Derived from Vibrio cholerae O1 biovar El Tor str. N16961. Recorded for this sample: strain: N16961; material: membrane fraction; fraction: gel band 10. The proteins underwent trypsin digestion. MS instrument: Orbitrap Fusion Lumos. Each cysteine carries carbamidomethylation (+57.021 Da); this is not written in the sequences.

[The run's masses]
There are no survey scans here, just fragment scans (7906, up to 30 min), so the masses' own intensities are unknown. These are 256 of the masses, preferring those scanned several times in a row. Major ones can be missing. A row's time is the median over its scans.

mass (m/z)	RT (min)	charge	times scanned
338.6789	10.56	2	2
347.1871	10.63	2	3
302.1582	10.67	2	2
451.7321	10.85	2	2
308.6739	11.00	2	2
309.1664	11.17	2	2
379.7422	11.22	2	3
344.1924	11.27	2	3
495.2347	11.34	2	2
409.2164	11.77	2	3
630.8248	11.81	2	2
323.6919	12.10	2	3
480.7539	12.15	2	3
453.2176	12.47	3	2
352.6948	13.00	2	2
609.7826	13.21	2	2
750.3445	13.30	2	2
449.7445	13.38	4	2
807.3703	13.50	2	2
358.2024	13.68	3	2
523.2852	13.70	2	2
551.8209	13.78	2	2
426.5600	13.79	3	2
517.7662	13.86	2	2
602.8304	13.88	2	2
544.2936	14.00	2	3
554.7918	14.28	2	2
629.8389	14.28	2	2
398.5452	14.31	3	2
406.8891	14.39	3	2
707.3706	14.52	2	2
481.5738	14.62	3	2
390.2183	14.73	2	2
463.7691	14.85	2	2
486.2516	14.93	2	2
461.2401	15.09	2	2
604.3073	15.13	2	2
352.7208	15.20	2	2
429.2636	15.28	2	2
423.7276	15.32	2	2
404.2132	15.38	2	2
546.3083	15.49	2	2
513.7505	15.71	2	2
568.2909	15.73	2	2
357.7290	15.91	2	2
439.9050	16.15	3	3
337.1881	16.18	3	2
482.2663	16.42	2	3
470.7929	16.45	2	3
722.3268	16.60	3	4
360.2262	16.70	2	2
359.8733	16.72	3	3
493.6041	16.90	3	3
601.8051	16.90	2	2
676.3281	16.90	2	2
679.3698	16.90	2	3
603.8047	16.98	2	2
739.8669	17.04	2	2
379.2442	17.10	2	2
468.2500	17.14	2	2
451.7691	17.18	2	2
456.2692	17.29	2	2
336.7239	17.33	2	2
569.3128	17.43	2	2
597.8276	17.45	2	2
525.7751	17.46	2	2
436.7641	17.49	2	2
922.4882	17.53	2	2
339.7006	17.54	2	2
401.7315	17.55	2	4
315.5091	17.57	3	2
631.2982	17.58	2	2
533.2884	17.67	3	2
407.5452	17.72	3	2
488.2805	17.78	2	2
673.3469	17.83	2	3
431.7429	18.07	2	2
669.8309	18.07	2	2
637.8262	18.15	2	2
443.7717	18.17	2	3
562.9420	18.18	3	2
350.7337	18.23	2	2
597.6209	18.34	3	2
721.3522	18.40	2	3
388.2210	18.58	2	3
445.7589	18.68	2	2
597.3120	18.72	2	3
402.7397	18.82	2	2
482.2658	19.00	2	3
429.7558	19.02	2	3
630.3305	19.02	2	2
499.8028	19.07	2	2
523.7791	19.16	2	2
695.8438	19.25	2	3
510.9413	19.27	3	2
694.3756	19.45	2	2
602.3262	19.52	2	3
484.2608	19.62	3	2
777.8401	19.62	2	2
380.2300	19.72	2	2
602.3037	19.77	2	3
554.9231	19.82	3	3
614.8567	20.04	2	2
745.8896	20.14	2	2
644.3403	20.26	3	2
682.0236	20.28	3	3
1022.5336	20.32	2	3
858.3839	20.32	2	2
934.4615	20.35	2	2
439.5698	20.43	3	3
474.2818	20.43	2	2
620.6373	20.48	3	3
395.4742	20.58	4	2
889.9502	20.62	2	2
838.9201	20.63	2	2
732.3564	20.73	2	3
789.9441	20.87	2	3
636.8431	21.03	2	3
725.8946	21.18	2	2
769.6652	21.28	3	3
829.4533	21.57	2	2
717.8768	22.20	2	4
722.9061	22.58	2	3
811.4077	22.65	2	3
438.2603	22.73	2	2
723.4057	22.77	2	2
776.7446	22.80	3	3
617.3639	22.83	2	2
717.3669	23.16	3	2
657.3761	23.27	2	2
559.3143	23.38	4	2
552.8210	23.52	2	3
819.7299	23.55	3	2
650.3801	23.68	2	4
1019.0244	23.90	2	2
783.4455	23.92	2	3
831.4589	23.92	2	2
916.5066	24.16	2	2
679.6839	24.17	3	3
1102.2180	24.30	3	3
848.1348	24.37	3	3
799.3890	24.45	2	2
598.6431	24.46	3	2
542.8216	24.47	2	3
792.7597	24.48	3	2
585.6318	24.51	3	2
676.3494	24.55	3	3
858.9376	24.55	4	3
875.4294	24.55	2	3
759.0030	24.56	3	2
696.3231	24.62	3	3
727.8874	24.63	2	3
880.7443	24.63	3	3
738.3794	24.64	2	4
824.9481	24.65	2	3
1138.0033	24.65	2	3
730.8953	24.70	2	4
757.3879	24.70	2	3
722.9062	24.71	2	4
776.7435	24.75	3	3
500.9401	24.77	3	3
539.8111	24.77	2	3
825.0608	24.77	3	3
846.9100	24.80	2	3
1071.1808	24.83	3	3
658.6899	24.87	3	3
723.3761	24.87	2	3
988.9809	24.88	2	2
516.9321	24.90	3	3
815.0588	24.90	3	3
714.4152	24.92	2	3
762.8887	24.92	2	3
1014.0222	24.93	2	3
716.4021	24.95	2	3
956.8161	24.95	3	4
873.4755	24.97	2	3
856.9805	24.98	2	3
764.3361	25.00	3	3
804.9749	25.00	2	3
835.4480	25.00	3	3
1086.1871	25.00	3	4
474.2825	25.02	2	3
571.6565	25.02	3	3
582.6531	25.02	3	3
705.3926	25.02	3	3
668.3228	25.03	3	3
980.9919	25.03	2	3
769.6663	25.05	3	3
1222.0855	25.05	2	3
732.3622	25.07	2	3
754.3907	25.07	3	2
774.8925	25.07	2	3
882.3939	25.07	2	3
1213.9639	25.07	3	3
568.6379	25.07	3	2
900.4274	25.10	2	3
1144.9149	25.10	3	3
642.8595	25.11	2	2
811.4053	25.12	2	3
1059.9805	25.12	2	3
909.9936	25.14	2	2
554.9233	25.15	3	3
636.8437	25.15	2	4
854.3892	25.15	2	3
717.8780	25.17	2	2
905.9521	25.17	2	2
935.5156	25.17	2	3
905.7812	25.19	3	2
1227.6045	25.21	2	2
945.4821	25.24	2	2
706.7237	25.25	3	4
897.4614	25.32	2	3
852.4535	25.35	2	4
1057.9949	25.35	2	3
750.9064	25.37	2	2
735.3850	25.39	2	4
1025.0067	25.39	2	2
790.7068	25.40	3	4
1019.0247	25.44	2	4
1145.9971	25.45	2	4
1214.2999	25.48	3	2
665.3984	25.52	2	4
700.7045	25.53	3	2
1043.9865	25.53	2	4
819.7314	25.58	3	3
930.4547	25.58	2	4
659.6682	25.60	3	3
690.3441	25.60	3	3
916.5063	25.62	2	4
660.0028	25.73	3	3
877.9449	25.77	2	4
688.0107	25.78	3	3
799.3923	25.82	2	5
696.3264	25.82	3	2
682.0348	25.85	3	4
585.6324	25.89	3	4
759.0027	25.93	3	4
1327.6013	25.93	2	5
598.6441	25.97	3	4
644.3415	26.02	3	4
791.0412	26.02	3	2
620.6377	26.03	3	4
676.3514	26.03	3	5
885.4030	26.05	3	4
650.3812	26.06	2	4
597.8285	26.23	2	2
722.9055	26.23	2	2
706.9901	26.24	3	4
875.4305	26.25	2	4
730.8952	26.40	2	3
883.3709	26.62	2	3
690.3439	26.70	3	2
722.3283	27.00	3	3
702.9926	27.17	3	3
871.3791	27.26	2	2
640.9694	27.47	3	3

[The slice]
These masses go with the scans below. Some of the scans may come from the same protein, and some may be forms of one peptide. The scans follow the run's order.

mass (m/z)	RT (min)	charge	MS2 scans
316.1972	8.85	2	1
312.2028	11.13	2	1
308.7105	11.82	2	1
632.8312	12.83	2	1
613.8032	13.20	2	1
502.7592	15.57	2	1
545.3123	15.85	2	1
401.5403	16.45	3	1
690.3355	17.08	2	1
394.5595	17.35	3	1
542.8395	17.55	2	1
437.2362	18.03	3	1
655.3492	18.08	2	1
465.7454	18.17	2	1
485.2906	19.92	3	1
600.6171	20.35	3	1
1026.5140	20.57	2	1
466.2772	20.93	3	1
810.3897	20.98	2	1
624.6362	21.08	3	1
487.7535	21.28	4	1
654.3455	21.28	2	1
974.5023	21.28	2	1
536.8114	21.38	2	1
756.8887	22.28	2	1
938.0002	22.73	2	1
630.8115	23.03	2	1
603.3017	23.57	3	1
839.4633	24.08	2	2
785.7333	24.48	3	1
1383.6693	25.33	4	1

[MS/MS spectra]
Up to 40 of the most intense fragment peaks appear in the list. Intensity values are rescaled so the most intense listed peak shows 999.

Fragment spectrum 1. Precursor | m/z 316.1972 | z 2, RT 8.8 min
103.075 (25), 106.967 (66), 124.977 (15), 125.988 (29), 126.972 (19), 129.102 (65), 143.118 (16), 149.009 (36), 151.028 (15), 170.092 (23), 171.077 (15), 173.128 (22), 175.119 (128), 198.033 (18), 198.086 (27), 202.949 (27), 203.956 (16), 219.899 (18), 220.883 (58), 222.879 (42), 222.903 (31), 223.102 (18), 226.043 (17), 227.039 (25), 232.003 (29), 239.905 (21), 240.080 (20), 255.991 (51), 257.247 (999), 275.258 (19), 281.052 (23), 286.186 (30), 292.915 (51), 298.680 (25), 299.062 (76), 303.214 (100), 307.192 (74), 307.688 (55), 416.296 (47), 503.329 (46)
Likeliest peptide: unknown

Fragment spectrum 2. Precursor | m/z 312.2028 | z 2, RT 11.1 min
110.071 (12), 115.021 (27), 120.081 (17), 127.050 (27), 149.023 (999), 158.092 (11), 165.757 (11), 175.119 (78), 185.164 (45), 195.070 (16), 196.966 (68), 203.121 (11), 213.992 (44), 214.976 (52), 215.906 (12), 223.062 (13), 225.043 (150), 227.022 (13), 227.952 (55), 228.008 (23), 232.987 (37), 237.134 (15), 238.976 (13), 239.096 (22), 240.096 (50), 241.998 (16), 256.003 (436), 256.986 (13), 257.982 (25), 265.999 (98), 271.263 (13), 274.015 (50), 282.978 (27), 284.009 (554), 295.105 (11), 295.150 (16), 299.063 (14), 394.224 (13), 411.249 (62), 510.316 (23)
Likeliest peptide: unassigned

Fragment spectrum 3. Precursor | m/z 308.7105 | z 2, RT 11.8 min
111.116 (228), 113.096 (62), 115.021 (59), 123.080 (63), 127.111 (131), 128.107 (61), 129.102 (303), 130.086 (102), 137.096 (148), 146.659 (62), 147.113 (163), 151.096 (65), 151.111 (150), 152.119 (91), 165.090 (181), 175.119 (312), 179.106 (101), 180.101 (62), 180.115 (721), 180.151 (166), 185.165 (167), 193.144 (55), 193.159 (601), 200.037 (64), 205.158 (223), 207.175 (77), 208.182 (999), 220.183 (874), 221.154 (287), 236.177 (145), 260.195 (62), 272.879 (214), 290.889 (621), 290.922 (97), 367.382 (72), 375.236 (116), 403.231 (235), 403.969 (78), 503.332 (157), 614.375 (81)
Likeliest peptide: no reliable match

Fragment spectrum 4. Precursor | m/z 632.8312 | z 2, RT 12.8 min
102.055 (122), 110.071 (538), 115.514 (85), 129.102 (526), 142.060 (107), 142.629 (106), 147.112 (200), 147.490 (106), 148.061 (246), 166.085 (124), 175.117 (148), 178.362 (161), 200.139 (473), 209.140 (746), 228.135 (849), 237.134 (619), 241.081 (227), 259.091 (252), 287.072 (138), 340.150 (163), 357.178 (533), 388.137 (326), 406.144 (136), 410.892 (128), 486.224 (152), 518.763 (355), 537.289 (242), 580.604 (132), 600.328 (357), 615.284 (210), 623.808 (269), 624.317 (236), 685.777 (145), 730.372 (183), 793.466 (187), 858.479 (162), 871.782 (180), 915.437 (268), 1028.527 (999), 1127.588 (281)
Likeliest peptide: HVLNTYPHQR, probability 0.99
From: phosphoenolpyruvate--protein phosphotransferase (VC_0672, Q9KU52)
Interpreted peaks:
| m/z | ion |
|---|---|
| 110.07 | imm. H |
| 175.12 | y1 |
| 209.14 | a2 |
| 237.13 | b2 |
| 537.29 | y4 |
| 624.32 | p-NH3^2 |
| 915.44 | y7 |
| 1028.53 | y8 |
| 1127.59 | y9 |

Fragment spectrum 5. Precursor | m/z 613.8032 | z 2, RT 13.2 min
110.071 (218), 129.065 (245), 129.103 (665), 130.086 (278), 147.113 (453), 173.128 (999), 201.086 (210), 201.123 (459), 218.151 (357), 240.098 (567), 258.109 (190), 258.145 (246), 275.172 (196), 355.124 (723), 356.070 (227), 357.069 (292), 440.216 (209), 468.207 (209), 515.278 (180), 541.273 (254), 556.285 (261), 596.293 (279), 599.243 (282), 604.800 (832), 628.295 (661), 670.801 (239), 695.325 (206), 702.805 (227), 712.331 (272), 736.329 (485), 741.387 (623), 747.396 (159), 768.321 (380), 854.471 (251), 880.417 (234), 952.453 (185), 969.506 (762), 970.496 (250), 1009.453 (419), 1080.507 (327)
Likeliest peptide: DRPDDIPAEAK, probability 0.99
From: Met repressor (metJ, Q9KNP9)
Interpreted peaks:
| m/z | ion |
|---|---|
| 129.10 | y1-H2O |
| 130.09 | y1-NH3 |
| 147.11 | y1 |
| 201.12 | y2-NH3 |
| 218.15 | y2 |
| 258.15 | y5^2 |
| 515.28 | y5 |
| 556.29 | y10^2 |
| 599.24 | b5 |
| 604.80 | p-H2O^2 |
| 712.33 | b6 |
| 880.42 | b8 |
| 1009.45 | b9 |
| 1080.51 | b10 |

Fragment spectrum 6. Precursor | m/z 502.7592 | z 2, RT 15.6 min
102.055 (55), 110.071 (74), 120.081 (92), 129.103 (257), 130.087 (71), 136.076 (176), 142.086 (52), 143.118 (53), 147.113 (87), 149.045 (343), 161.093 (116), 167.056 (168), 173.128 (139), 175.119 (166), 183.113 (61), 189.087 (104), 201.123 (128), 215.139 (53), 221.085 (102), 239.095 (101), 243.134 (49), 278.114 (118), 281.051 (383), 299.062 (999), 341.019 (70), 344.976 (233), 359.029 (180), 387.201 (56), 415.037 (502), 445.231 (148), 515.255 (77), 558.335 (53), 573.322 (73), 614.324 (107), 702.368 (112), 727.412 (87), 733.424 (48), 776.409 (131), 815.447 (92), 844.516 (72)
Likeliest peptide: YNLVQPDR, probability 0.90
From: Transcriptional regulator, MerR family (VC_A0056, Q9KNA9)
Interpreted peaks:
| m/z | ion |
|---|---|
| 136.08 | imm. Y |
| 175.12 | y1 |
| 278.11 | b2 |
| 387.20 | y3 |
| 515.26 | y4 |
| 614.32 | y5 |
| 727.41 | y6 |

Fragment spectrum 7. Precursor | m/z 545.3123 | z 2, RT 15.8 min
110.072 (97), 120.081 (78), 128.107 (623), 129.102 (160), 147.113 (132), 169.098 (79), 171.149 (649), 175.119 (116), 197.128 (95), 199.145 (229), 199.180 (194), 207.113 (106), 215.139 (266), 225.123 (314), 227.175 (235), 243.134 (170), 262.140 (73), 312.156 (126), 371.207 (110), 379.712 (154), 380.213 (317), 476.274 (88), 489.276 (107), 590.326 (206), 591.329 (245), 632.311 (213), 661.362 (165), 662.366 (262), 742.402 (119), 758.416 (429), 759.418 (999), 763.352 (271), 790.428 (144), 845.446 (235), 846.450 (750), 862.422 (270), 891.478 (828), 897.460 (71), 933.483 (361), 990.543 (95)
Likeliest peptide: VVTSNLTIDK, probability 0.99
From: Transcriptional regulatory protein VxrB (vxrB, Q9KM23)
Interpreted peaks:
| m/z | ion |
|---|---|
| 129.10 | y1-H2O |
| 147.11 | y1 |
| 171.15 | a2 |
| 199.15 | b2 |
| 262.14 | y2 |
| 476.27 | y4 |
| 790.43 | y7 |
| 891.48 | y8 |
| 990.54 | y9 |

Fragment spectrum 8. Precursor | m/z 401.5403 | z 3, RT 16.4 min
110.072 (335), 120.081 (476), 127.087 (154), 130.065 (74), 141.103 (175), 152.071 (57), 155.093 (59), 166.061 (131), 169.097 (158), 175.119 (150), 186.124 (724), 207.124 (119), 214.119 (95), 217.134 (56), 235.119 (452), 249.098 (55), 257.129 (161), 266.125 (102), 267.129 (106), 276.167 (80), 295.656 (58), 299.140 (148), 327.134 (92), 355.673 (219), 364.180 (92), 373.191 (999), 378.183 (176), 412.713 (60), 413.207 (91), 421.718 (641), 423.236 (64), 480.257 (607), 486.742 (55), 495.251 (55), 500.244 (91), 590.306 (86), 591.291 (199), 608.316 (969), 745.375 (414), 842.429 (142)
Likeliest peptide: NVFPHQGFTR, probability 0.99
From: DUF3634 domain-containing protein (VC_1480, Q9KS03)
Interpreted peaks:
| m/z | ion |
|---|---|
| 110.07 | imm. H |
| 120.08 | imm. F |
| 175.12 | y1 |
| 186.12 | a2 |
| 207.12 | internal PH-CO |
| 214.12 | b2 |
| 235.12 | internal PH |
| 266.13 | internal HQ |
| 276.17 | y2 |
| 295.66 | y5-H2O^2 |
| 373.19 | y6^2 |
| 412.71 | y7-H2O^2 |
| 413.21 | y7-NH3^2 |
| 421.72 | y7^2 |
| 423.24 | y3 |
| 480.26 | y4 |
| 486.74 | y8-NH3^2 |
| 495.25 | y8^2 |
| 590.31 | y5-H2O |
| 591.29 | y5-NH3 |
| 608.32 | y5 |
| 745.38 | y6 |
| 842.43 | y7 |

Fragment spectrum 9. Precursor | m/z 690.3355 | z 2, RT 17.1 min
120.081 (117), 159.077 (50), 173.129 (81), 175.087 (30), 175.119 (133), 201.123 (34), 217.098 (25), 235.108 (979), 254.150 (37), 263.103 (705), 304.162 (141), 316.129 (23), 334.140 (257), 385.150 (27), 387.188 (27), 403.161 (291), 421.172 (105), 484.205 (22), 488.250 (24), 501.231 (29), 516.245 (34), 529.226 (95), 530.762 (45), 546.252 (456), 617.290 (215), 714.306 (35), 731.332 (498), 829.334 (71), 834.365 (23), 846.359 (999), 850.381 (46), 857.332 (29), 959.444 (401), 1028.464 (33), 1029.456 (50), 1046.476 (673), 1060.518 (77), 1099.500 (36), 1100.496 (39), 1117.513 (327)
Likeliest peptide: TAFPLSNSYSHR, probability 0.90
From: GDP-perosamine synthase (rfbE, Q06953)
Interpreted peaks:
| m/z | ion |
|---|---|
| 120.08 | imm. F |
| 175.12 | y1 |
| 530.76 | y9^2 |
| 850.38 | y7 |
| 1060.52 | y9 |

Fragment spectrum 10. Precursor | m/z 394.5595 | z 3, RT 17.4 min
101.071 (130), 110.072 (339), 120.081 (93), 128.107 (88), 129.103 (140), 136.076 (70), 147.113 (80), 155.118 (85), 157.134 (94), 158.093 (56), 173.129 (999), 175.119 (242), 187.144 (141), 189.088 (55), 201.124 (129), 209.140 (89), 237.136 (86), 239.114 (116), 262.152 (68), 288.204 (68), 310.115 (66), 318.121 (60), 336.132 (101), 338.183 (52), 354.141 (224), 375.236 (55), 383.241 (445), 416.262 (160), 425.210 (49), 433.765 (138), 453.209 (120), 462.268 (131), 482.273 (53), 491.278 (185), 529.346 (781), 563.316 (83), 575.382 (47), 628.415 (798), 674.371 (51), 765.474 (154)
Likeliest peptide: TVDTHVLQLR, probability 0.99
From: Transcriptional regulatory protein VxrB (vxrB, Q9KM23)
Interpreted peaks:
| m/z | ion |
|---|---|
| 101.07 | imm. Q |
| 110.07 | imm. H |
| 158.09 | y1-NH3 |
| 173.13 | a2 |
| 175.12 | y1 |
| 201.12 | b2 |
| 209.14 | internal HV-CO |
| 237.14 | internal HV |
| 239.11 | internal TH |
| 288.20 | y2 |
| 336.13 | internal DTH-H2O |
| 338.18 | internal THV |
| 354.14 | internal DTH |
| 383.24 | y6^2 |
| 416.26 | y3 |
| 433.77 | y7^2 |
| 453.21 | internal VDTH |
| 482.27 | y8-H2O^2 |
| 491.28 | y8^2 |
| 529.35 | y4 |
| 628.42 | y5 |
| 765.47 | y6 |

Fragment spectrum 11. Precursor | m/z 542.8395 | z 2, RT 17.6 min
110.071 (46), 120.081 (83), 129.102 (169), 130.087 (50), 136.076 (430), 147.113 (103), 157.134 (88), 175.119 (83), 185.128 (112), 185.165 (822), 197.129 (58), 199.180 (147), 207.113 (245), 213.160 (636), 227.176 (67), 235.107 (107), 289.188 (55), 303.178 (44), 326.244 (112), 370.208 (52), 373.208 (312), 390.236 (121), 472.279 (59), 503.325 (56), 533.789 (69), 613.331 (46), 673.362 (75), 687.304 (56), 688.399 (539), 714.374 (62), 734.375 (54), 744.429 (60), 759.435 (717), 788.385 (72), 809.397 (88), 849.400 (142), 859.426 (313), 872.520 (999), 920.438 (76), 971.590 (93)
Likeliest peptide: IVIAGQITAAK, probability 0.99
From: N-acetylglucosamine repressor (VC_0993, Q9KTB0)
Interpreted peaks:
| m/z | ion |
|---|---|
| 129.10 | y1-H2O |
| 130.09 | y1-NH3 |
| 147.11 | y1 |
| 157.13 | internal IA-CO |
| 185.13 | internal IA |
| 185.17 | a2 |
| 213.16 | b2 |
| 289.19 | y3 |
| 326.24 | b3 |
| 370.21 | internal IAGQ |
| 373.21 | y4-NH3 |
| 390.24 | y4 |
| 688.40 | y7 |
| 759.44 | y8 |
| 872.52 | y9 |
| 971.59 | y10 |
Looks chimeric with: YADFDVPEK, charge 2, m/z 542.25; its peaks: b2 235.11, y4 472.28, y6 734.38, y7 849.40, y8 920.44

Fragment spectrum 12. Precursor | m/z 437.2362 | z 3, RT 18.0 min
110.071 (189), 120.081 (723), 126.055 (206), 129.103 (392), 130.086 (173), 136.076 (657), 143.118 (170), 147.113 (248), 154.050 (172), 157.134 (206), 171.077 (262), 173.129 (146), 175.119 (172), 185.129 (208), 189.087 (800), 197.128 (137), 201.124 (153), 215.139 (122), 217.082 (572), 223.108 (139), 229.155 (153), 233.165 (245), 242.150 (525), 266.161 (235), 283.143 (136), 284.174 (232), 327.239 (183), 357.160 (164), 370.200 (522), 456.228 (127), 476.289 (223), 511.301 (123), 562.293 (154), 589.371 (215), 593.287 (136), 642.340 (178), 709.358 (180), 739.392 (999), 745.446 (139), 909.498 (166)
Likeliest peptide: SELAGLPMQVHK, probability 0.99
From: GDP-perosamine synthase (rfbE, Q06953)
Interpreted peaks:
| m/z | ion |
|---|---|
| 110.07 | imm. H |
| 129.10 | y1-H2O |
| 130.09 | y1-NH3 |
| 147.11 | y1 |
| 189.09 | a2 |
| 217.08 | b2 |
| 242.15 | internal LAG |
| 266.16 | y2-H2O |
| 284.17 | y2 |
| 357.16 | internal PMQ |
| 370.20 | y6^2 |
| 456.23 | internal PMQV |
| 511.30 | y4 |
| 593.29 | internal PMQVH |
| 642.34 | y5 |
| 739.39 | y6 |
| 909.50 | y8 |

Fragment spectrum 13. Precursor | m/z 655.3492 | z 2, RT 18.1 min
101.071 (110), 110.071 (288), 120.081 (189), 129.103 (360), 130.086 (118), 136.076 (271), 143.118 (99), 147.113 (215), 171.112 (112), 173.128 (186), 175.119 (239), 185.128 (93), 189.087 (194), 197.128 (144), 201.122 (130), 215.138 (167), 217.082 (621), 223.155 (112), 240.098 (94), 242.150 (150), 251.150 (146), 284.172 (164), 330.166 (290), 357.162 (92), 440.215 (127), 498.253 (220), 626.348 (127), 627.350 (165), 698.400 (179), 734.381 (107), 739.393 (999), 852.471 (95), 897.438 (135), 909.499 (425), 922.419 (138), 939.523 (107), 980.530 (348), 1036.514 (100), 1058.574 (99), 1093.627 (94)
The same neutral mass as scan 12, in a different charge state and at about the same time. The peaks in common include scan 12's b2, y1, y2, y6 and y8.
Likeliest peptide: SELAGLPMQVHK, probability 0.99
From: GDP-perosamine synthase (rfbE, Q06953)
Interpreted peaks:
| m/z | ion |
|---|---|
| 101.07 | imm. Q |
| 110.07 | imm. H |
| 129.10 | y1-H2O |
| 130.09 | y1-NH3 |
| 143.12 | internal GL-CO |
| 147.11 | y1 |
| 171.11 | internal GL |
| 185.13 | internal LA |
| 189.09 | a2 |
| 217.08 | b2 |
| 242.15 | internal LAG |
| 284.17 | y2 |
| 330.17 | b3 |
| 357.16 | internal PMQ |
| 440.22 | b5-H2O |
| 739.39 | y6 |
| 852.47 | y7 |
| 909.50 | y8 |
| 980.53 | y9 |
| 1093.63 | y10 |

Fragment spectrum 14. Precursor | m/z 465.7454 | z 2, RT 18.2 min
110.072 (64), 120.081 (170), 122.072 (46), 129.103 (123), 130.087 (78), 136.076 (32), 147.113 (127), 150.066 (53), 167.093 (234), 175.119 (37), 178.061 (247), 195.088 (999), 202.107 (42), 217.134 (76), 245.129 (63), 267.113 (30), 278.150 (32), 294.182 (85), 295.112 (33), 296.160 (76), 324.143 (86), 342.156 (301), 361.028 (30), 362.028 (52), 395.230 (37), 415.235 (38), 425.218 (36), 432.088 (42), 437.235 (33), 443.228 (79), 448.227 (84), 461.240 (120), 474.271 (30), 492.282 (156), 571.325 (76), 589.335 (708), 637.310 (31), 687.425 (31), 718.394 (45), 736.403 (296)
Likeliest peptide: GHFPPTFK, probability 0.99
From: DUF3634 domain-containing protein (VC_1480, Q9KS03)
Interpreted peaks:
| m/z | ion |
|---|---|
| 110.07 | imm. H |
| 120.08 | imm. F |
| 129.10 | y1-H2O |
| 130.09 | y1-NH3 |
| 147.11 | y1 |
| 167.09 | a2 |
| 195.09 | b2 |
| 217.13 | internal FP-CO |
| 245.13 | internal FP |
| 278.15 | internal PPT-H2O |
| 294.18 | y2 |
| 296.16 | internal PPT |
| 324.14 | b3-H2O |
| 342.16 | b3 |
| 395.23 | y3 |
| 437.24 | y7^2 |
| 443.23 | internal FPPT |
| 474.27 | y4-H2O |
| 492.28 | y4 |
| 571.33 | y5-H2O |
| 589.34 | y5 |
| 637.31 | b6 |
| 718.39 | y6-H2O |
| 736.40 | y6 |

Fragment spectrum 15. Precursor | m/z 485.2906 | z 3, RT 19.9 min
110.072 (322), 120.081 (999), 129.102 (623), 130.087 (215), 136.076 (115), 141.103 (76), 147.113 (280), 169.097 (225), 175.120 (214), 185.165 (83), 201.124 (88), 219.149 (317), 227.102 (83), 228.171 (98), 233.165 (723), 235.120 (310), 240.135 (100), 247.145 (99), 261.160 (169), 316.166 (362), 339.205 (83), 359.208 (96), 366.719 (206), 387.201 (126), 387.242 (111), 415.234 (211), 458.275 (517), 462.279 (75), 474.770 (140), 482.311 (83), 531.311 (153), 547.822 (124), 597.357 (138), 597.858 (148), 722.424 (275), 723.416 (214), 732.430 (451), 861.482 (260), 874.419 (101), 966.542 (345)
Likeliest peptide: FIVKPHPEIFVK, probability 0.99
From: tRNA sulfurtransferase (thiI, Q9KTK8)
Interpreted peaks:
| m/z | ion |
|---|---|
| 110.07 | imm. H |
| 120.08 | imm. F |
| 129.10 | y1-H2O |
| 130.09 | y1-NH3 |
| 147.11 | y1 |
| 219.15 | internal FV-CO |
| 227.10 | internal PE |
| 228.17 | y2-H2O |
| 233.17 | a2 |
| 235.12 | internal PH |
| 247.15 | internal FV |
| 261.16 | b2 |
| 366.72 | y6^2 |
| 462.28 | internal VKPH |
| 474.77 | b8^2 |
| 531.31 | b9^2 |
| 547.82 | y9^2 |
| 597.36 | y10^2 |
| 597.86 | y10^2 isotope |
| 732.43 | y6 |
| 966.54 | y8 |

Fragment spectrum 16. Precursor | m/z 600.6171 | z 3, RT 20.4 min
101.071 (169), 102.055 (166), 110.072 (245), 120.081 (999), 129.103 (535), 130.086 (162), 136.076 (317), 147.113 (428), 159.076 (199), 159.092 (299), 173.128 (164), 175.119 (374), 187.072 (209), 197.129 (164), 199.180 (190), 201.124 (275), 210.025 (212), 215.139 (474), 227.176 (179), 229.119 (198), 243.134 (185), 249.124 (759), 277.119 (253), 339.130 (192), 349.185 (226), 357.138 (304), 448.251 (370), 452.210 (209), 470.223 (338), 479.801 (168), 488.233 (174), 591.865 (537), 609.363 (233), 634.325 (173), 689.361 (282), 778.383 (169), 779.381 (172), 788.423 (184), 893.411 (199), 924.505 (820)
Likeliest peptide: KYLNDCIDSGWVSSR, probability 0.90
From: GDP-perosamine synthase (rfbE, Q06953)
Interpreted peaks:
| m/z | ion |
|---|---|
| 136.08 | imm. Y |
| 159.09 | imm. W |
| 175.12 | y1 |
| 349.19 | y3 |
| 448.25 | y4 |
| 634.33 | b5 |
| 778.38 | y7 |
| 893.41 | y8 |

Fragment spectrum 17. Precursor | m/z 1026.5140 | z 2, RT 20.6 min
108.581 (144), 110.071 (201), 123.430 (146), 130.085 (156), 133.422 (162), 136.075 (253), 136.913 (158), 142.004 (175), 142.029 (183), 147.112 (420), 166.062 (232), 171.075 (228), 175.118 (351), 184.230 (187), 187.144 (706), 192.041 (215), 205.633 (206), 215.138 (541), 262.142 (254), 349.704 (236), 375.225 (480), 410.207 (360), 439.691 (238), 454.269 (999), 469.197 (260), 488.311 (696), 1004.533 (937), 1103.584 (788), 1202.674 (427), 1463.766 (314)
Likeliest peptide: TITSGEGGM[Oxidation]VVSNSDIIIDK, probability 0.90
From: GDP-perosamine synthase (rfbE, Q06953)
Interpreted peaks:
| m/z | ion |
|---|---|
| 130.09 | y1-NH3 |
| 147.11 | y1 |
| 187.14 | a2 |
| 215.14 | b2 |
| 262.14 | y2 |
| 375.23 | y3 |
| 488.31 | y4 |
| 1004.53 | y9 |
| 1103.58 | y10 |
| 1202.67 | y11 |
| 1463.77 | y14 |

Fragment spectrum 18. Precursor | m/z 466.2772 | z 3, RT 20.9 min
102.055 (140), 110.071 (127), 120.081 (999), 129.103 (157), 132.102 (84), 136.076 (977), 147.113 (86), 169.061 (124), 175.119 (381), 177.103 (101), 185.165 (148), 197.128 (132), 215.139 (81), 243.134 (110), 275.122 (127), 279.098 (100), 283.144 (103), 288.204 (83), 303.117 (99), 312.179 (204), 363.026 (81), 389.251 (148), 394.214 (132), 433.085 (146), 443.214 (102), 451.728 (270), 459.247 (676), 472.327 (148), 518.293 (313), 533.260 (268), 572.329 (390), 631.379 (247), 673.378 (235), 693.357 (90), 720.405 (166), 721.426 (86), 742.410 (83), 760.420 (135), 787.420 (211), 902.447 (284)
Likeliest peptide: QKLPGLEIETLR, probability 0.99
From: Transcriptional regulatory protein VxrB (vxrB, Q9KM23)
Interpreted peaks:
| m/z | ion |
|---|---|
| 102.06 | imm. E |
| 120.08 | b2-H2O^2 |
| 175.12 | y1 |
| 288.20 | y2 |
| 389.25 | y3 |
| 518.29 | y4 |
| 631.38 | y5 |
| 742.41 | y6-H2O |
| 760.42 | y6 |
Looks chimeric with: EGFYDNTLFHR, charge 3, m/z 466.89; its peaks: y2 312.18, y3 459.25, y4 572.33, y5 673.38, y6 787.42, y7 902.45

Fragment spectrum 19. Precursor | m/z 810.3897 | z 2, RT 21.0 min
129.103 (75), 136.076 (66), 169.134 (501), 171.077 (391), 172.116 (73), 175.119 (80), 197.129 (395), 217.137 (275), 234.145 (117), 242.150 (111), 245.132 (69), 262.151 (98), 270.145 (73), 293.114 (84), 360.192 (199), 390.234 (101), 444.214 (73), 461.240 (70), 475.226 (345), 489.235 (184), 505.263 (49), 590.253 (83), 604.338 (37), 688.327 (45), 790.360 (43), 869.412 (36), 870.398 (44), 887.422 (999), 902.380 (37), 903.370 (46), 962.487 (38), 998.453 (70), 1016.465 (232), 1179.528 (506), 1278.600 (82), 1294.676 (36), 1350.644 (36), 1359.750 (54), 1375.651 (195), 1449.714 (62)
Likeliest peptide: MIPVYEPSLDGNER, probability 0.99
From: GDP-perosamine synthase (rfbE, Q06953)
Interpreted peaks:
| m/z | ion |
|---|---|
| 136.08 | imm. Y |
| 169.13 | internal PV-CO |
| 175.12 | y1 |
| 197.13 | internal PV |
| 217.14 | a2 |
| 245.13 | b2 |
| 293.11 | internal YE |
| 360.19 | internal PVY |
| 444.21 | y8^2 |
| 475.23 | y4 |
| 489.24 | internal PVYE |
| 590.25 | y5 |
| 688.33 | y12^2 |
| 869.41 | y8-H2O |
| 870.40 | y8-NH3 |
| 887.42 | y8 |
| 998.45 | y9-H2O |
| 1016.47 | y9 |
| 1179.53 | y10 |
| 1278.60 | y11 |
| 1375.65 | y12 |

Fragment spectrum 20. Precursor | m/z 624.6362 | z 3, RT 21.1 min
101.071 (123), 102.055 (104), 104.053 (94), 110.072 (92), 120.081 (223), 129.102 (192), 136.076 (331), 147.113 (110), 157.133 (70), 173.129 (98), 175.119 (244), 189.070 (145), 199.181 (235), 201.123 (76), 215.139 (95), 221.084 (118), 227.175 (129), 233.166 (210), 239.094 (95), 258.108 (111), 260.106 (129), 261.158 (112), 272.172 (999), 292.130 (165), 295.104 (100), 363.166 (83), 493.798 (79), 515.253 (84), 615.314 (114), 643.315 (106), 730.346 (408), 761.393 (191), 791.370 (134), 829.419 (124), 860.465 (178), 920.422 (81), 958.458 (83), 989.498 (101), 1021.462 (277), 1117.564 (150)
Likeliest peptide: FIYQAYQEVSQQDPR, probability 0.99
From: phosphoenolpyruvate--protein phosphotransferase (VC_0672, Q9KU52)
Interpreted peaks:
| m/z | ion |
|---|---|
| 101.07 | imm. Q |
| 102.06 | imm. E |
| 120.08 | imm. F |
| 136.08 | imm. Y |
| 175.12 | y1 |
| 233.17 | a2 |
| 258.11 | internal QE |
| 261.16 | b2 |
| 272.17 | y2 |
| 292.13 | internal YQ |
| 363.17 | internal YQA |
| 515.25 | y4 |
| 643.32 | y5 |
| 730.35 | y6 |
| 829.42 | y7 |
| 958.46 | y8 |

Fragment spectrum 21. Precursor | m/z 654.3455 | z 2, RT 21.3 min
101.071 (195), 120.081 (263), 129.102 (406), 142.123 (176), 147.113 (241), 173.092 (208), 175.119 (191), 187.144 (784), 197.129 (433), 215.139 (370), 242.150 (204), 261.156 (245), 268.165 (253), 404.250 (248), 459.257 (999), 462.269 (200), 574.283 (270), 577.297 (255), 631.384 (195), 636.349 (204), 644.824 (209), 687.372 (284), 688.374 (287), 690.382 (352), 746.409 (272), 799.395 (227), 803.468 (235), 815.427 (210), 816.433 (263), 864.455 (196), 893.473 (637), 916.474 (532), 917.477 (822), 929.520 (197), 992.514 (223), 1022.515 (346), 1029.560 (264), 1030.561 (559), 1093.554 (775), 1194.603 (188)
Likeliest peptide: LTAEFDNIGSLK, probability 0.99
From: Mce/MlaD domain-containing protein (VC_2518, Q9KP58)
Interpreted peaks:
| m/z | ion |
|---|---|
| 120.08 | imm. F |
| 129.10 | y1-H2O |
| 147.11 | y1 |
| 187.14 | a2 |
| 197.13 | b2-H2O |
| 215.14 | b2 |
| 268.17 | b3-H2O |
| 404.25 | y4 |
| 631.38 | y6 |
| 746.41 | y7 |
| 893.47 | y8 |
| 1022.52 | y9 |
| 1093.55 | y10 |
| 1194.60 | y11 |
Looks chimeric with: KGLAQSTTEILQLDPTNK, charge 3, m/z 653.02; its peaks: y2 261.16, y4 459.26, y5 574.28, y6 687.37, y7 815.43, b9 916.47, b10 1029.56

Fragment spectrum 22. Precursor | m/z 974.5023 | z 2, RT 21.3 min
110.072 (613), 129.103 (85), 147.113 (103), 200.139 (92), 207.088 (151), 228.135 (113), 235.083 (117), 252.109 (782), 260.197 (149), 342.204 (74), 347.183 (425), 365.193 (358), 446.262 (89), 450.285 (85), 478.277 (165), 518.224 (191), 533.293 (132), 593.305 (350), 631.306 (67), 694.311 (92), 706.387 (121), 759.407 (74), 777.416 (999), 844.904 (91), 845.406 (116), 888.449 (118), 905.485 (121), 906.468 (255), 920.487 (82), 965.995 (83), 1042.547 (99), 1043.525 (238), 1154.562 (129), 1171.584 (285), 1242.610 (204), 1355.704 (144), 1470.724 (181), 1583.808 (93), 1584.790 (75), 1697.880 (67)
Likeliest peptide: HNLIDIAQHEPFSGEIK, probability 0.99
From: DUF3634 domain-containing protein (VC_1480, Q9KS03)
Interpreted peaks:
| m/z | ion |
|---|---|
| 110.07 | imm. H |
| 129.10 | y1-H2O |
| 147.11 | y1 |
| 200.14 | internal NL-CO |
| 228.14 | internal NL |
| 235.08 | b2-NH3 |
| 252.11 | b2 |
| 260.20 | y2 |
| 342.20 | internal LID |
| 347.18 | b3-H2O |
| 365.19 | b3 |
| 446.26 | y4 |
| 450.29 | a4 |
| 478.28 | b4 |
| 518.22 | internal PFSGE |
| 533.29 | y5 |
| 593.31 | b5 |
| 631.31 | internal PFSGEI |
| 706.39 | b6 |
| 844.90 | b15^2 |
| 845.41 | b15^2 isotope |
| 905.49 | b8 |
| 966.00 | p-NH3^2 |
| 1042.55 | b9 |
| 1043.53 | y9 |
| 1154.56 | b10-NH3 |
| 1171.58 | b10 |
| 1242.61 | y11 |
| 1355.70 | y12 |
| 1470.72 | y13 |
| 1583.81 | y14 |

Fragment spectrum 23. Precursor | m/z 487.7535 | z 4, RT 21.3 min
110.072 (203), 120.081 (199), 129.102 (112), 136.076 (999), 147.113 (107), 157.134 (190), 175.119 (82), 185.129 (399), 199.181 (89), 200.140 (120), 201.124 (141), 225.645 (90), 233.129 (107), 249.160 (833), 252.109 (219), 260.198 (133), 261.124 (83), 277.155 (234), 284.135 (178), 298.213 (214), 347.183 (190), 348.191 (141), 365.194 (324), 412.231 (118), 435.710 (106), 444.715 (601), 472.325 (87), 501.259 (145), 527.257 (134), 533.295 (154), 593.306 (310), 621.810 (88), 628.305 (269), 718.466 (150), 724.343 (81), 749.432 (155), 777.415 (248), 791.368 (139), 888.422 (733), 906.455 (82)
Same neutral mass as scan 22, at another charge and at about the same time. The peaks in common include that scan's b2, b3, b5, y1, y2 and y5.
Likeliest peptide: HNLIDIAQHEPFSGEIK, probability 0.99
From: DUF3634 domain-containing protein (VC_1480, Q9KS03)
Interpreted peaks:
| m/z | ion |
|---|---|
| 110.07 | imm. H |
| 120.08 | imm. F |
| 129.10 | y1-H2O |
| 147.11 | y1 |
| 252.11 | b2 |
| 260.20 | y2 |
| 347.18 | b3-H2O |
| 365.19 | b3 |
| 533.30 | y5 |
| 593.31 | b5 |
| 621.81 | y11^2 |
| 906.46 | y8 |
Looks chimeric with: YLALLPYTDKHQ, charge 3, m/z 487.93; its peaks: b2 277.16, y2 284.14, b3 348.19, y3 412.23, y4 527.26, y5 628.31, y6 791.37, y7 888.42

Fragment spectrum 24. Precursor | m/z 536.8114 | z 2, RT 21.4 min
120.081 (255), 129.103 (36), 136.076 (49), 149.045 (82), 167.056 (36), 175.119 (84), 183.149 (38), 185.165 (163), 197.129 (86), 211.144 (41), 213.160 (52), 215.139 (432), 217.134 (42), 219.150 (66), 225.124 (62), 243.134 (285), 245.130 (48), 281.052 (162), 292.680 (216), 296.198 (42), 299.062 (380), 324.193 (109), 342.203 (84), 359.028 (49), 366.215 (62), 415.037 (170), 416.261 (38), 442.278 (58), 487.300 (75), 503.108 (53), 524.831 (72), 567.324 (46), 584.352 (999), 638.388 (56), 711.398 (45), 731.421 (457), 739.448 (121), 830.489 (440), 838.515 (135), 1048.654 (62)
Likeliest peptide: EIVFPAIQR, probability 0.99
From: N-acetylglucosamine repressor (VC_0993, Q9KTB0)
Interpreted peaks:
| m/z | ion |
|---|---|
| 120.08 | imm. F |
| 175.12 | y1 |
| 185.17 | internal IV-CO |
| 213.16 | internal IV |
| 215.14 | a2 |
| 217.13 | internal FP-CO |
| 225.12 | b2-H2O |
| 243.13 | b2 |
| 245.13 | internal FP |
| 292.68 | y5^2 |
| 324.19 | b3-H2O |
| 342.20 | b3 |
| 366.22 | y6^2 |
| 416.26 | y3 |
| 487.30 | y4 |
| 567.32 | y5-NH3 |
| 584.35 | y5 |
| 731.42 | y6 |
| 830.49 | y7 |

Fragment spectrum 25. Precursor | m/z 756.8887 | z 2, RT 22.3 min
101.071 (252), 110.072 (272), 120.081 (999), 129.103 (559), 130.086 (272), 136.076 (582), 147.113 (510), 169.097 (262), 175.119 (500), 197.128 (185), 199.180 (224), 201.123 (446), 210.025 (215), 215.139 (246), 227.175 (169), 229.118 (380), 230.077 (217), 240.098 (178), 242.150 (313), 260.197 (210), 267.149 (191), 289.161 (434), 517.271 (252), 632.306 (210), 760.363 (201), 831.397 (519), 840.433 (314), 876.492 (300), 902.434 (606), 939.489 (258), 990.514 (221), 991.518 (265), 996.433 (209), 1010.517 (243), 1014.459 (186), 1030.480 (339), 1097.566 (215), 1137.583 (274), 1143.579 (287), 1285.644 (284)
Likeliest peptide: EVFFNGESITLTR, probability 0.90
From: Transcriptional regulatory protein VxrB (vxrB, Q9KM23)
Interpreted peaks:
| m/z | ion |
|---|---|
| 120.08 | imm. F |
| 175.12 | y1 |
| 201.12 | a2 |
| 229.12 | b2 |
| 876.49 | y8 |
| 990.51 | y9 |
| 991.52 | y9 isotope |
| 1137.58 | y10 |

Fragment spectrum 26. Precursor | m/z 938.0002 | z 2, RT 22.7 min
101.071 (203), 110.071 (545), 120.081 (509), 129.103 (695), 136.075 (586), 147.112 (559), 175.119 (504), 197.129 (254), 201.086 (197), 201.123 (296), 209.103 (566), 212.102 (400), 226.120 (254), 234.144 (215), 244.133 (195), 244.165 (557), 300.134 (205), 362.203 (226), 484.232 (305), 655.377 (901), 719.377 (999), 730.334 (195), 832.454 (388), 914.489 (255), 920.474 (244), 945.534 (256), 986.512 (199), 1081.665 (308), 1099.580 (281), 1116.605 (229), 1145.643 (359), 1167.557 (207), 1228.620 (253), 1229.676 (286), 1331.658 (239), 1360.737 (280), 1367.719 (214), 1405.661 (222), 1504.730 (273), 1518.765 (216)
Likeliest peptide: ASAESGNLSILLPM[Oxidation]ISGAK, probability 0.90
From: phosphoenolpyruvate--protein phosphotransferase (VC_0672, Q9KU52)
Interpreted peaks:
| m/z | ion |
|---|---|
| 129.10 | y1-H2O |
| 147.11 | y1 |
| 201.12 | y2-NH3 |
| 212.10 | b3-H2O |
| 362.20 | y4 |
| 655.38 | y7-CH4SO |
| 719.38 | y7 |
| 730.33 | b8 |
| 832.45 | y8 |
| 945.53 | y9 |
| 1145.64 | y11 |

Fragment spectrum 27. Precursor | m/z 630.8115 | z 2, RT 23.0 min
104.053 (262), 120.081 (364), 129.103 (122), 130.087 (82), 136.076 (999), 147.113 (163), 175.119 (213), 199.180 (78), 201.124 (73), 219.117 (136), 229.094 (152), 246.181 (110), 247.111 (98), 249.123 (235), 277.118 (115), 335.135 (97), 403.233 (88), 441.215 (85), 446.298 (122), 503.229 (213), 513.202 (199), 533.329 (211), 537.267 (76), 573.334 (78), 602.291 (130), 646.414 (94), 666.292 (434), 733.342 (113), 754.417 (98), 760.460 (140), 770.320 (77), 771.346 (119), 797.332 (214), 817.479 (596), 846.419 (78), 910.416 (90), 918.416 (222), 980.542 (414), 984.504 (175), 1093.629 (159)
Likeliest peptide: FETEFAEFLK, probability 0.90
From: GDP-perosamine synthase (rfbE, Q06953)
Interpreted peaks:
| m/z | ion |
|---|---|
| 120.08 | imm. F |
| 129.10 | y1-H2O |
| 130.09 | y1-NH3 |
| 147.11 | y1 |
| 249.12 | a2 |
| 277.12 | b2 |
| 754.42 | y6 |
| 984.50 | y8 |
Looks chimeric with: M[Oxidation]VGAQYMLYGNLSSIVK, charge 3, m/z 630.66; its peaks: y2 246.18, b2 247.11, y4 446.30, b5 503.23, y5 533.33, y6 646.41, b6 666.29, y7 760.46, b7 797.33, y8 817.48, b8 910.42, y9 980.54, y10 1093.63

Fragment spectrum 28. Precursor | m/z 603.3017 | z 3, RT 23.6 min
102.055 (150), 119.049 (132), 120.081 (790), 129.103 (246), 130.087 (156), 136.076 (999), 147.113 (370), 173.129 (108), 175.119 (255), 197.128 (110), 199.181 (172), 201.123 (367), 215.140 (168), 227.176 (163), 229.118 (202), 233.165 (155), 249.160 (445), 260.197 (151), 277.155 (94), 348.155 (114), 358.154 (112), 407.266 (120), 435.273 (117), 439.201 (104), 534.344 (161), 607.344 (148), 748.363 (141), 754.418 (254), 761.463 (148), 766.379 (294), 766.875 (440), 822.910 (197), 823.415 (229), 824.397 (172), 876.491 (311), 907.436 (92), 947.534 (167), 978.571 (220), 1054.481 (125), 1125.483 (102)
Against scan 27, the neutral mass is about 547.27 Da heavier. The peaks in common include that scan's y1 and y6. Shifted by that mass: scan 27's b2 to 824.40 (b6 here).
Likeliest peptide: YIDRFETEFAEFLK, probability 0.99
From: GDP-perosamine synthase (rfbE, Q06953)
Interpreted peaks:
| m/z | ion |
|---|---|
| 102.06 | imm. E |
| 120.08 | imm. F |
| 129.10 | y1-H2O |
| 130.09 | y1-NH3 |
| 136.08 | imm. Y |
| 147.11 | y1 |
| 201.12 | internal ID-CO |
| 229.12 | internal ID |
| 249.16 | a2 |
| 260.20 | y2 |
| 277.16 | b2 |
| 348.16 | internal EFA |
| 407.27 | y3 |
| 607.34 | y5 |
| 754.42 | y6 |
| 766.38 | y12^2 |
| 766.88 | y12^2 isotope |
| 822.91 | y13^2 |
| 823.42 | y13^2 isotope |
| 824.40 | b6 |
| 907.44 | b7-H2O |
| 1054.48 | b8 |

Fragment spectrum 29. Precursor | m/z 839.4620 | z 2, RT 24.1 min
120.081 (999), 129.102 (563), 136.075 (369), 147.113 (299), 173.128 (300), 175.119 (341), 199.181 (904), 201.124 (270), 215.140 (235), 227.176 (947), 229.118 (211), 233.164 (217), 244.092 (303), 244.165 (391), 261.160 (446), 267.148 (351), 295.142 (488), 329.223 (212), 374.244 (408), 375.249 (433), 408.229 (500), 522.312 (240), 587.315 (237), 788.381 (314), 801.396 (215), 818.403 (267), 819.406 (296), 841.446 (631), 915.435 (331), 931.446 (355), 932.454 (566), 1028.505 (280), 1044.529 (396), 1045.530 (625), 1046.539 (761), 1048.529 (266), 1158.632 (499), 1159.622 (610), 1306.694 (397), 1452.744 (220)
Likeliest peptide: LLFFLLNTETNQPK, probability 0.99
From: phosphoenolpyruvate--protein phosphotransferase (VC_0672, Q9KU52)
Interpreted peaks:
| m/z | ion |
|---|---|
| 120.08 | imm. F |
| 129.10 | y1-H2O |
| 147.11 | y1 |
| 199.18 | a2 |
| 227.18 | b2 |
| 244.17 | y2 |
| 374.24 | b3 |
| 408.23 | internal LFF |
| 587.32 | y5 |
| 931.45 | y8 |
| 1044.53 | y9 |
| 1306.69 | b11 |

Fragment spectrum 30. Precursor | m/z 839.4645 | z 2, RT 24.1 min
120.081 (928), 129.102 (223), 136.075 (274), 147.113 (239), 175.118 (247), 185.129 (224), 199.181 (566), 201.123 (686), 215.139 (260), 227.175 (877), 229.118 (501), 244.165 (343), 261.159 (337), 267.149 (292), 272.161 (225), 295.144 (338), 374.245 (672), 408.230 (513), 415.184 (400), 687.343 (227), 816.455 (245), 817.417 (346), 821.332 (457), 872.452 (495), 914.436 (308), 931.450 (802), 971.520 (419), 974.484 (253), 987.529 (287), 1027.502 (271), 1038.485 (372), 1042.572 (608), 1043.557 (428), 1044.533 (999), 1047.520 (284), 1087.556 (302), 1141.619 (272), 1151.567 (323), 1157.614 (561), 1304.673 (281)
The same precursor as scan 29 and at about the same time. Recurring here: scan 29's b2, b3, y1, y2, y8 and y9.
Likeliest peptide: LLFFLLNTETNQPK, probability 0.99
From: phosphoenolpyruvate--protein phosphotransferase (VC_0672, Q9KU52)
Interpreted peaks:
| m/z | ion |
|---|---|
| 120.08 | imm. F |
| 129.10 | y1-H2O |
| 147.11 | y1 |
| 199.18 | a2 |
| 227.18 | b2 |
| 244.17 | y2 |
| 261.16 | internal LF |
| 267.15 | internal FF-CO |
| 295.14 | internal FF |
| 374.25 | b3 |
| 408.23 | internal LFF |
| 931.45 | y8 |
| 1027.50 | y9-NH3 |
| 1044.53 | y9 |
| 1157.61 | y10 |
| 1304.67 | y11 |

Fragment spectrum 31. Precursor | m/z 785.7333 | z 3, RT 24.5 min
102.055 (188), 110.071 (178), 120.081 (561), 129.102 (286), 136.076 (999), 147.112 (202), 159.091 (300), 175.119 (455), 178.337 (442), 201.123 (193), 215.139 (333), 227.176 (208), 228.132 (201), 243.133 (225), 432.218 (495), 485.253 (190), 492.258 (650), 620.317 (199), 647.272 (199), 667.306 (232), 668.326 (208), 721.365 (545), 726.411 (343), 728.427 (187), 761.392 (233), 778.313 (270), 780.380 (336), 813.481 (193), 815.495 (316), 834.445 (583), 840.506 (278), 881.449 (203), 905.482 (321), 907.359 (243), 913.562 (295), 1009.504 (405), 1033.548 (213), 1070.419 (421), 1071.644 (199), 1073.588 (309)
Likeliest peptide: HSELAELTQLAEQALTQPYGR, probability 0.99
From: phosphoenolpyruvate--protein phosphotransferase (VC_0672, Q9KU52)
Interpreted peaks:
| m/z | ion |
|---|---|
| 102.06 | imm. E |
| 110.07 | imm. H |
| 136.08 | imm. Y |
| 175.12 | y1 |
| 215.14 | internal LT |
| 243.13 | internal EL |
| 432.22 | b8-H2O^2 |
| 492.26 | y4 |
| 620.32 | y5 |
| 667.31 | b6 |
| 721.37 | y6 |
| 761.39 | b14^2 |
| 780.38 | b7 |
| 834.45 | y7 |
| 881.45 | b8 |
| 905.48 | y8 |
| 1009.50 | b9 |
| 1033.55 | y9 |

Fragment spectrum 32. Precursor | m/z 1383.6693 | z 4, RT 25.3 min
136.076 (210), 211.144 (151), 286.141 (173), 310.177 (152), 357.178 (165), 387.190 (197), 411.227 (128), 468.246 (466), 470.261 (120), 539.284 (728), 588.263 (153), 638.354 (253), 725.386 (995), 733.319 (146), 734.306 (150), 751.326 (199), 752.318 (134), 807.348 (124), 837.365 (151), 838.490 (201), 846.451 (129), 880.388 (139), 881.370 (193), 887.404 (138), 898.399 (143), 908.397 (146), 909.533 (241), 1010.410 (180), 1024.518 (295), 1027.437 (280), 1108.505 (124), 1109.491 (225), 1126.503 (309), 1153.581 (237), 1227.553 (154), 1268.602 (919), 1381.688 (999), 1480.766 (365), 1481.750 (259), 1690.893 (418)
Likeliest peptide: no confident match

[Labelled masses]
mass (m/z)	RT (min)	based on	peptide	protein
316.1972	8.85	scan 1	not assigned	-
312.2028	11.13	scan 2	not assigned	-
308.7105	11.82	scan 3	not assigned	-
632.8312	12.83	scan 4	HVLNTYPHQR	phosphoenolpyruvate--protein phosphotransferase (Q9KU52)
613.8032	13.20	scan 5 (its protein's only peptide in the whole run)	DRPDDIPAEAK	metJ (rests on one peptide)
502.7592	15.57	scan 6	YNLVQPDR	Transcriptional regulator, MerR family (Q9KNA9)
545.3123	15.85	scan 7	VVTSNLTIDK	vxrB
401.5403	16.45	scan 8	NVFPHQGFTR	DUF3634 domain-containing protein (Q9KS03)
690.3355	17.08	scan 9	TAFPLSNSYSHR	rfbE
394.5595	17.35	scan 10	TVDTHVLQLR	vxrB
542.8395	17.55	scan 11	IVIAGQITAAK	N-acetylglucosamine repressor (Q9KTB0)
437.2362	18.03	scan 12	SELAGLPMQVHK	rfbE
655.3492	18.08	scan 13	SELAGLPMQVHK	rfbE
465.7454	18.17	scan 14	GHFPPTFK	DUF3634 domain-containing protein (Q9KS03)
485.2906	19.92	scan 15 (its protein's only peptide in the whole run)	FIVKPHPEIFVK	thiI (rests on one peptide)
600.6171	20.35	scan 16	KYLNDCIDSGWVSSR	rfbE
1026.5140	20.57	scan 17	TITSGEGGM[Oxidation]VVSNSDIIIDK	rfbE
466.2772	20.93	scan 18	QKLPGLEIETLR	vxrB
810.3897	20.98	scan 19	MIPVYEPSLDGNER	rfbE
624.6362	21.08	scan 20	FIYQAYQEVSQQDPR	phosphoenolpyruvate--protein phosphotransferase (Q9KU52)
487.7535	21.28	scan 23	HNLIDIAQHEPFSGEIK	DUF3634 domain-containing protein (Q9KS03)
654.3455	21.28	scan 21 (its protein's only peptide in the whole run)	LTAEFDNIGSLK	Mce/MlaD domain-containing protein (Q9KP58) (rests on one peptide)
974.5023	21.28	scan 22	HNLIDIAQHEPFSGEIK	DUF3634 domain-containing protein (Q9KS03)
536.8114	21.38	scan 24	EIVFPAIQR	N-acetylglucosamine repressor (Q9KTB0)
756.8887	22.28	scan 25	EVFFNGESITLTR	vxrB
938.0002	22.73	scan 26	ASAESGNLSILLPM[Oxidation]ISGAK	phosphoenolpyruvate--protein phosphotransferase (Q9KU52)
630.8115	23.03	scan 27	FETEFAEFLK	rfbE
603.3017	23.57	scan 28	YIDRFETEFAEFLK	rfbE
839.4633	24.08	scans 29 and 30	LLFFLLNTETNQPK	phosphoenolpyruvate--protein phosphotransferase (Q9KU52)
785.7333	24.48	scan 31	HSELAELTQLAEQALTQPYGR	phosphoenolpyruvate--protein phosphotransferase (Q9KU52)
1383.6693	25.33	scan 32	not assigned	-

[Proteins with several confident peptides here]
- Scans 4, 20, 26, 29, 30 and 31: 5 peptides of phosphoenolpyruvate--protein phosphotransferase (VC_0672, Q9KU52). These scans cover residues 305-318, 485-494, 545-563, 571-585 and 704-724 of its 748 residues.
- Scans 7, 10, 18 and 25: 4 peptides of Transcriptional regulatory protein VxrB (vxrB, Q9KM23). These scans cover residues 154-163, 167-179 and 216-237 of its 245 residues.
- Scans 8, 14, 22 and 23: 3 peptides of DUF3634 domain-containing protein (VC_1480, Q9KS03). These scans cover residues 42-66 and 92-101 of its 110 residues.
- Scans 9, 12, 13, 16, 17, 19, 27 and 28: 7 peptides of GDP-perosamine synthase (rfbE, Q06953). These scans cover residues 1-29, 32-45, 182-201, 258-269 and 327-338 of its 367 residues.
- Scans 11 and 24: 2 peptides of N-acetylglucosamine repressor (VC_0993, Q9KTB0). These scans cover residues 336-355 of its 404 residues.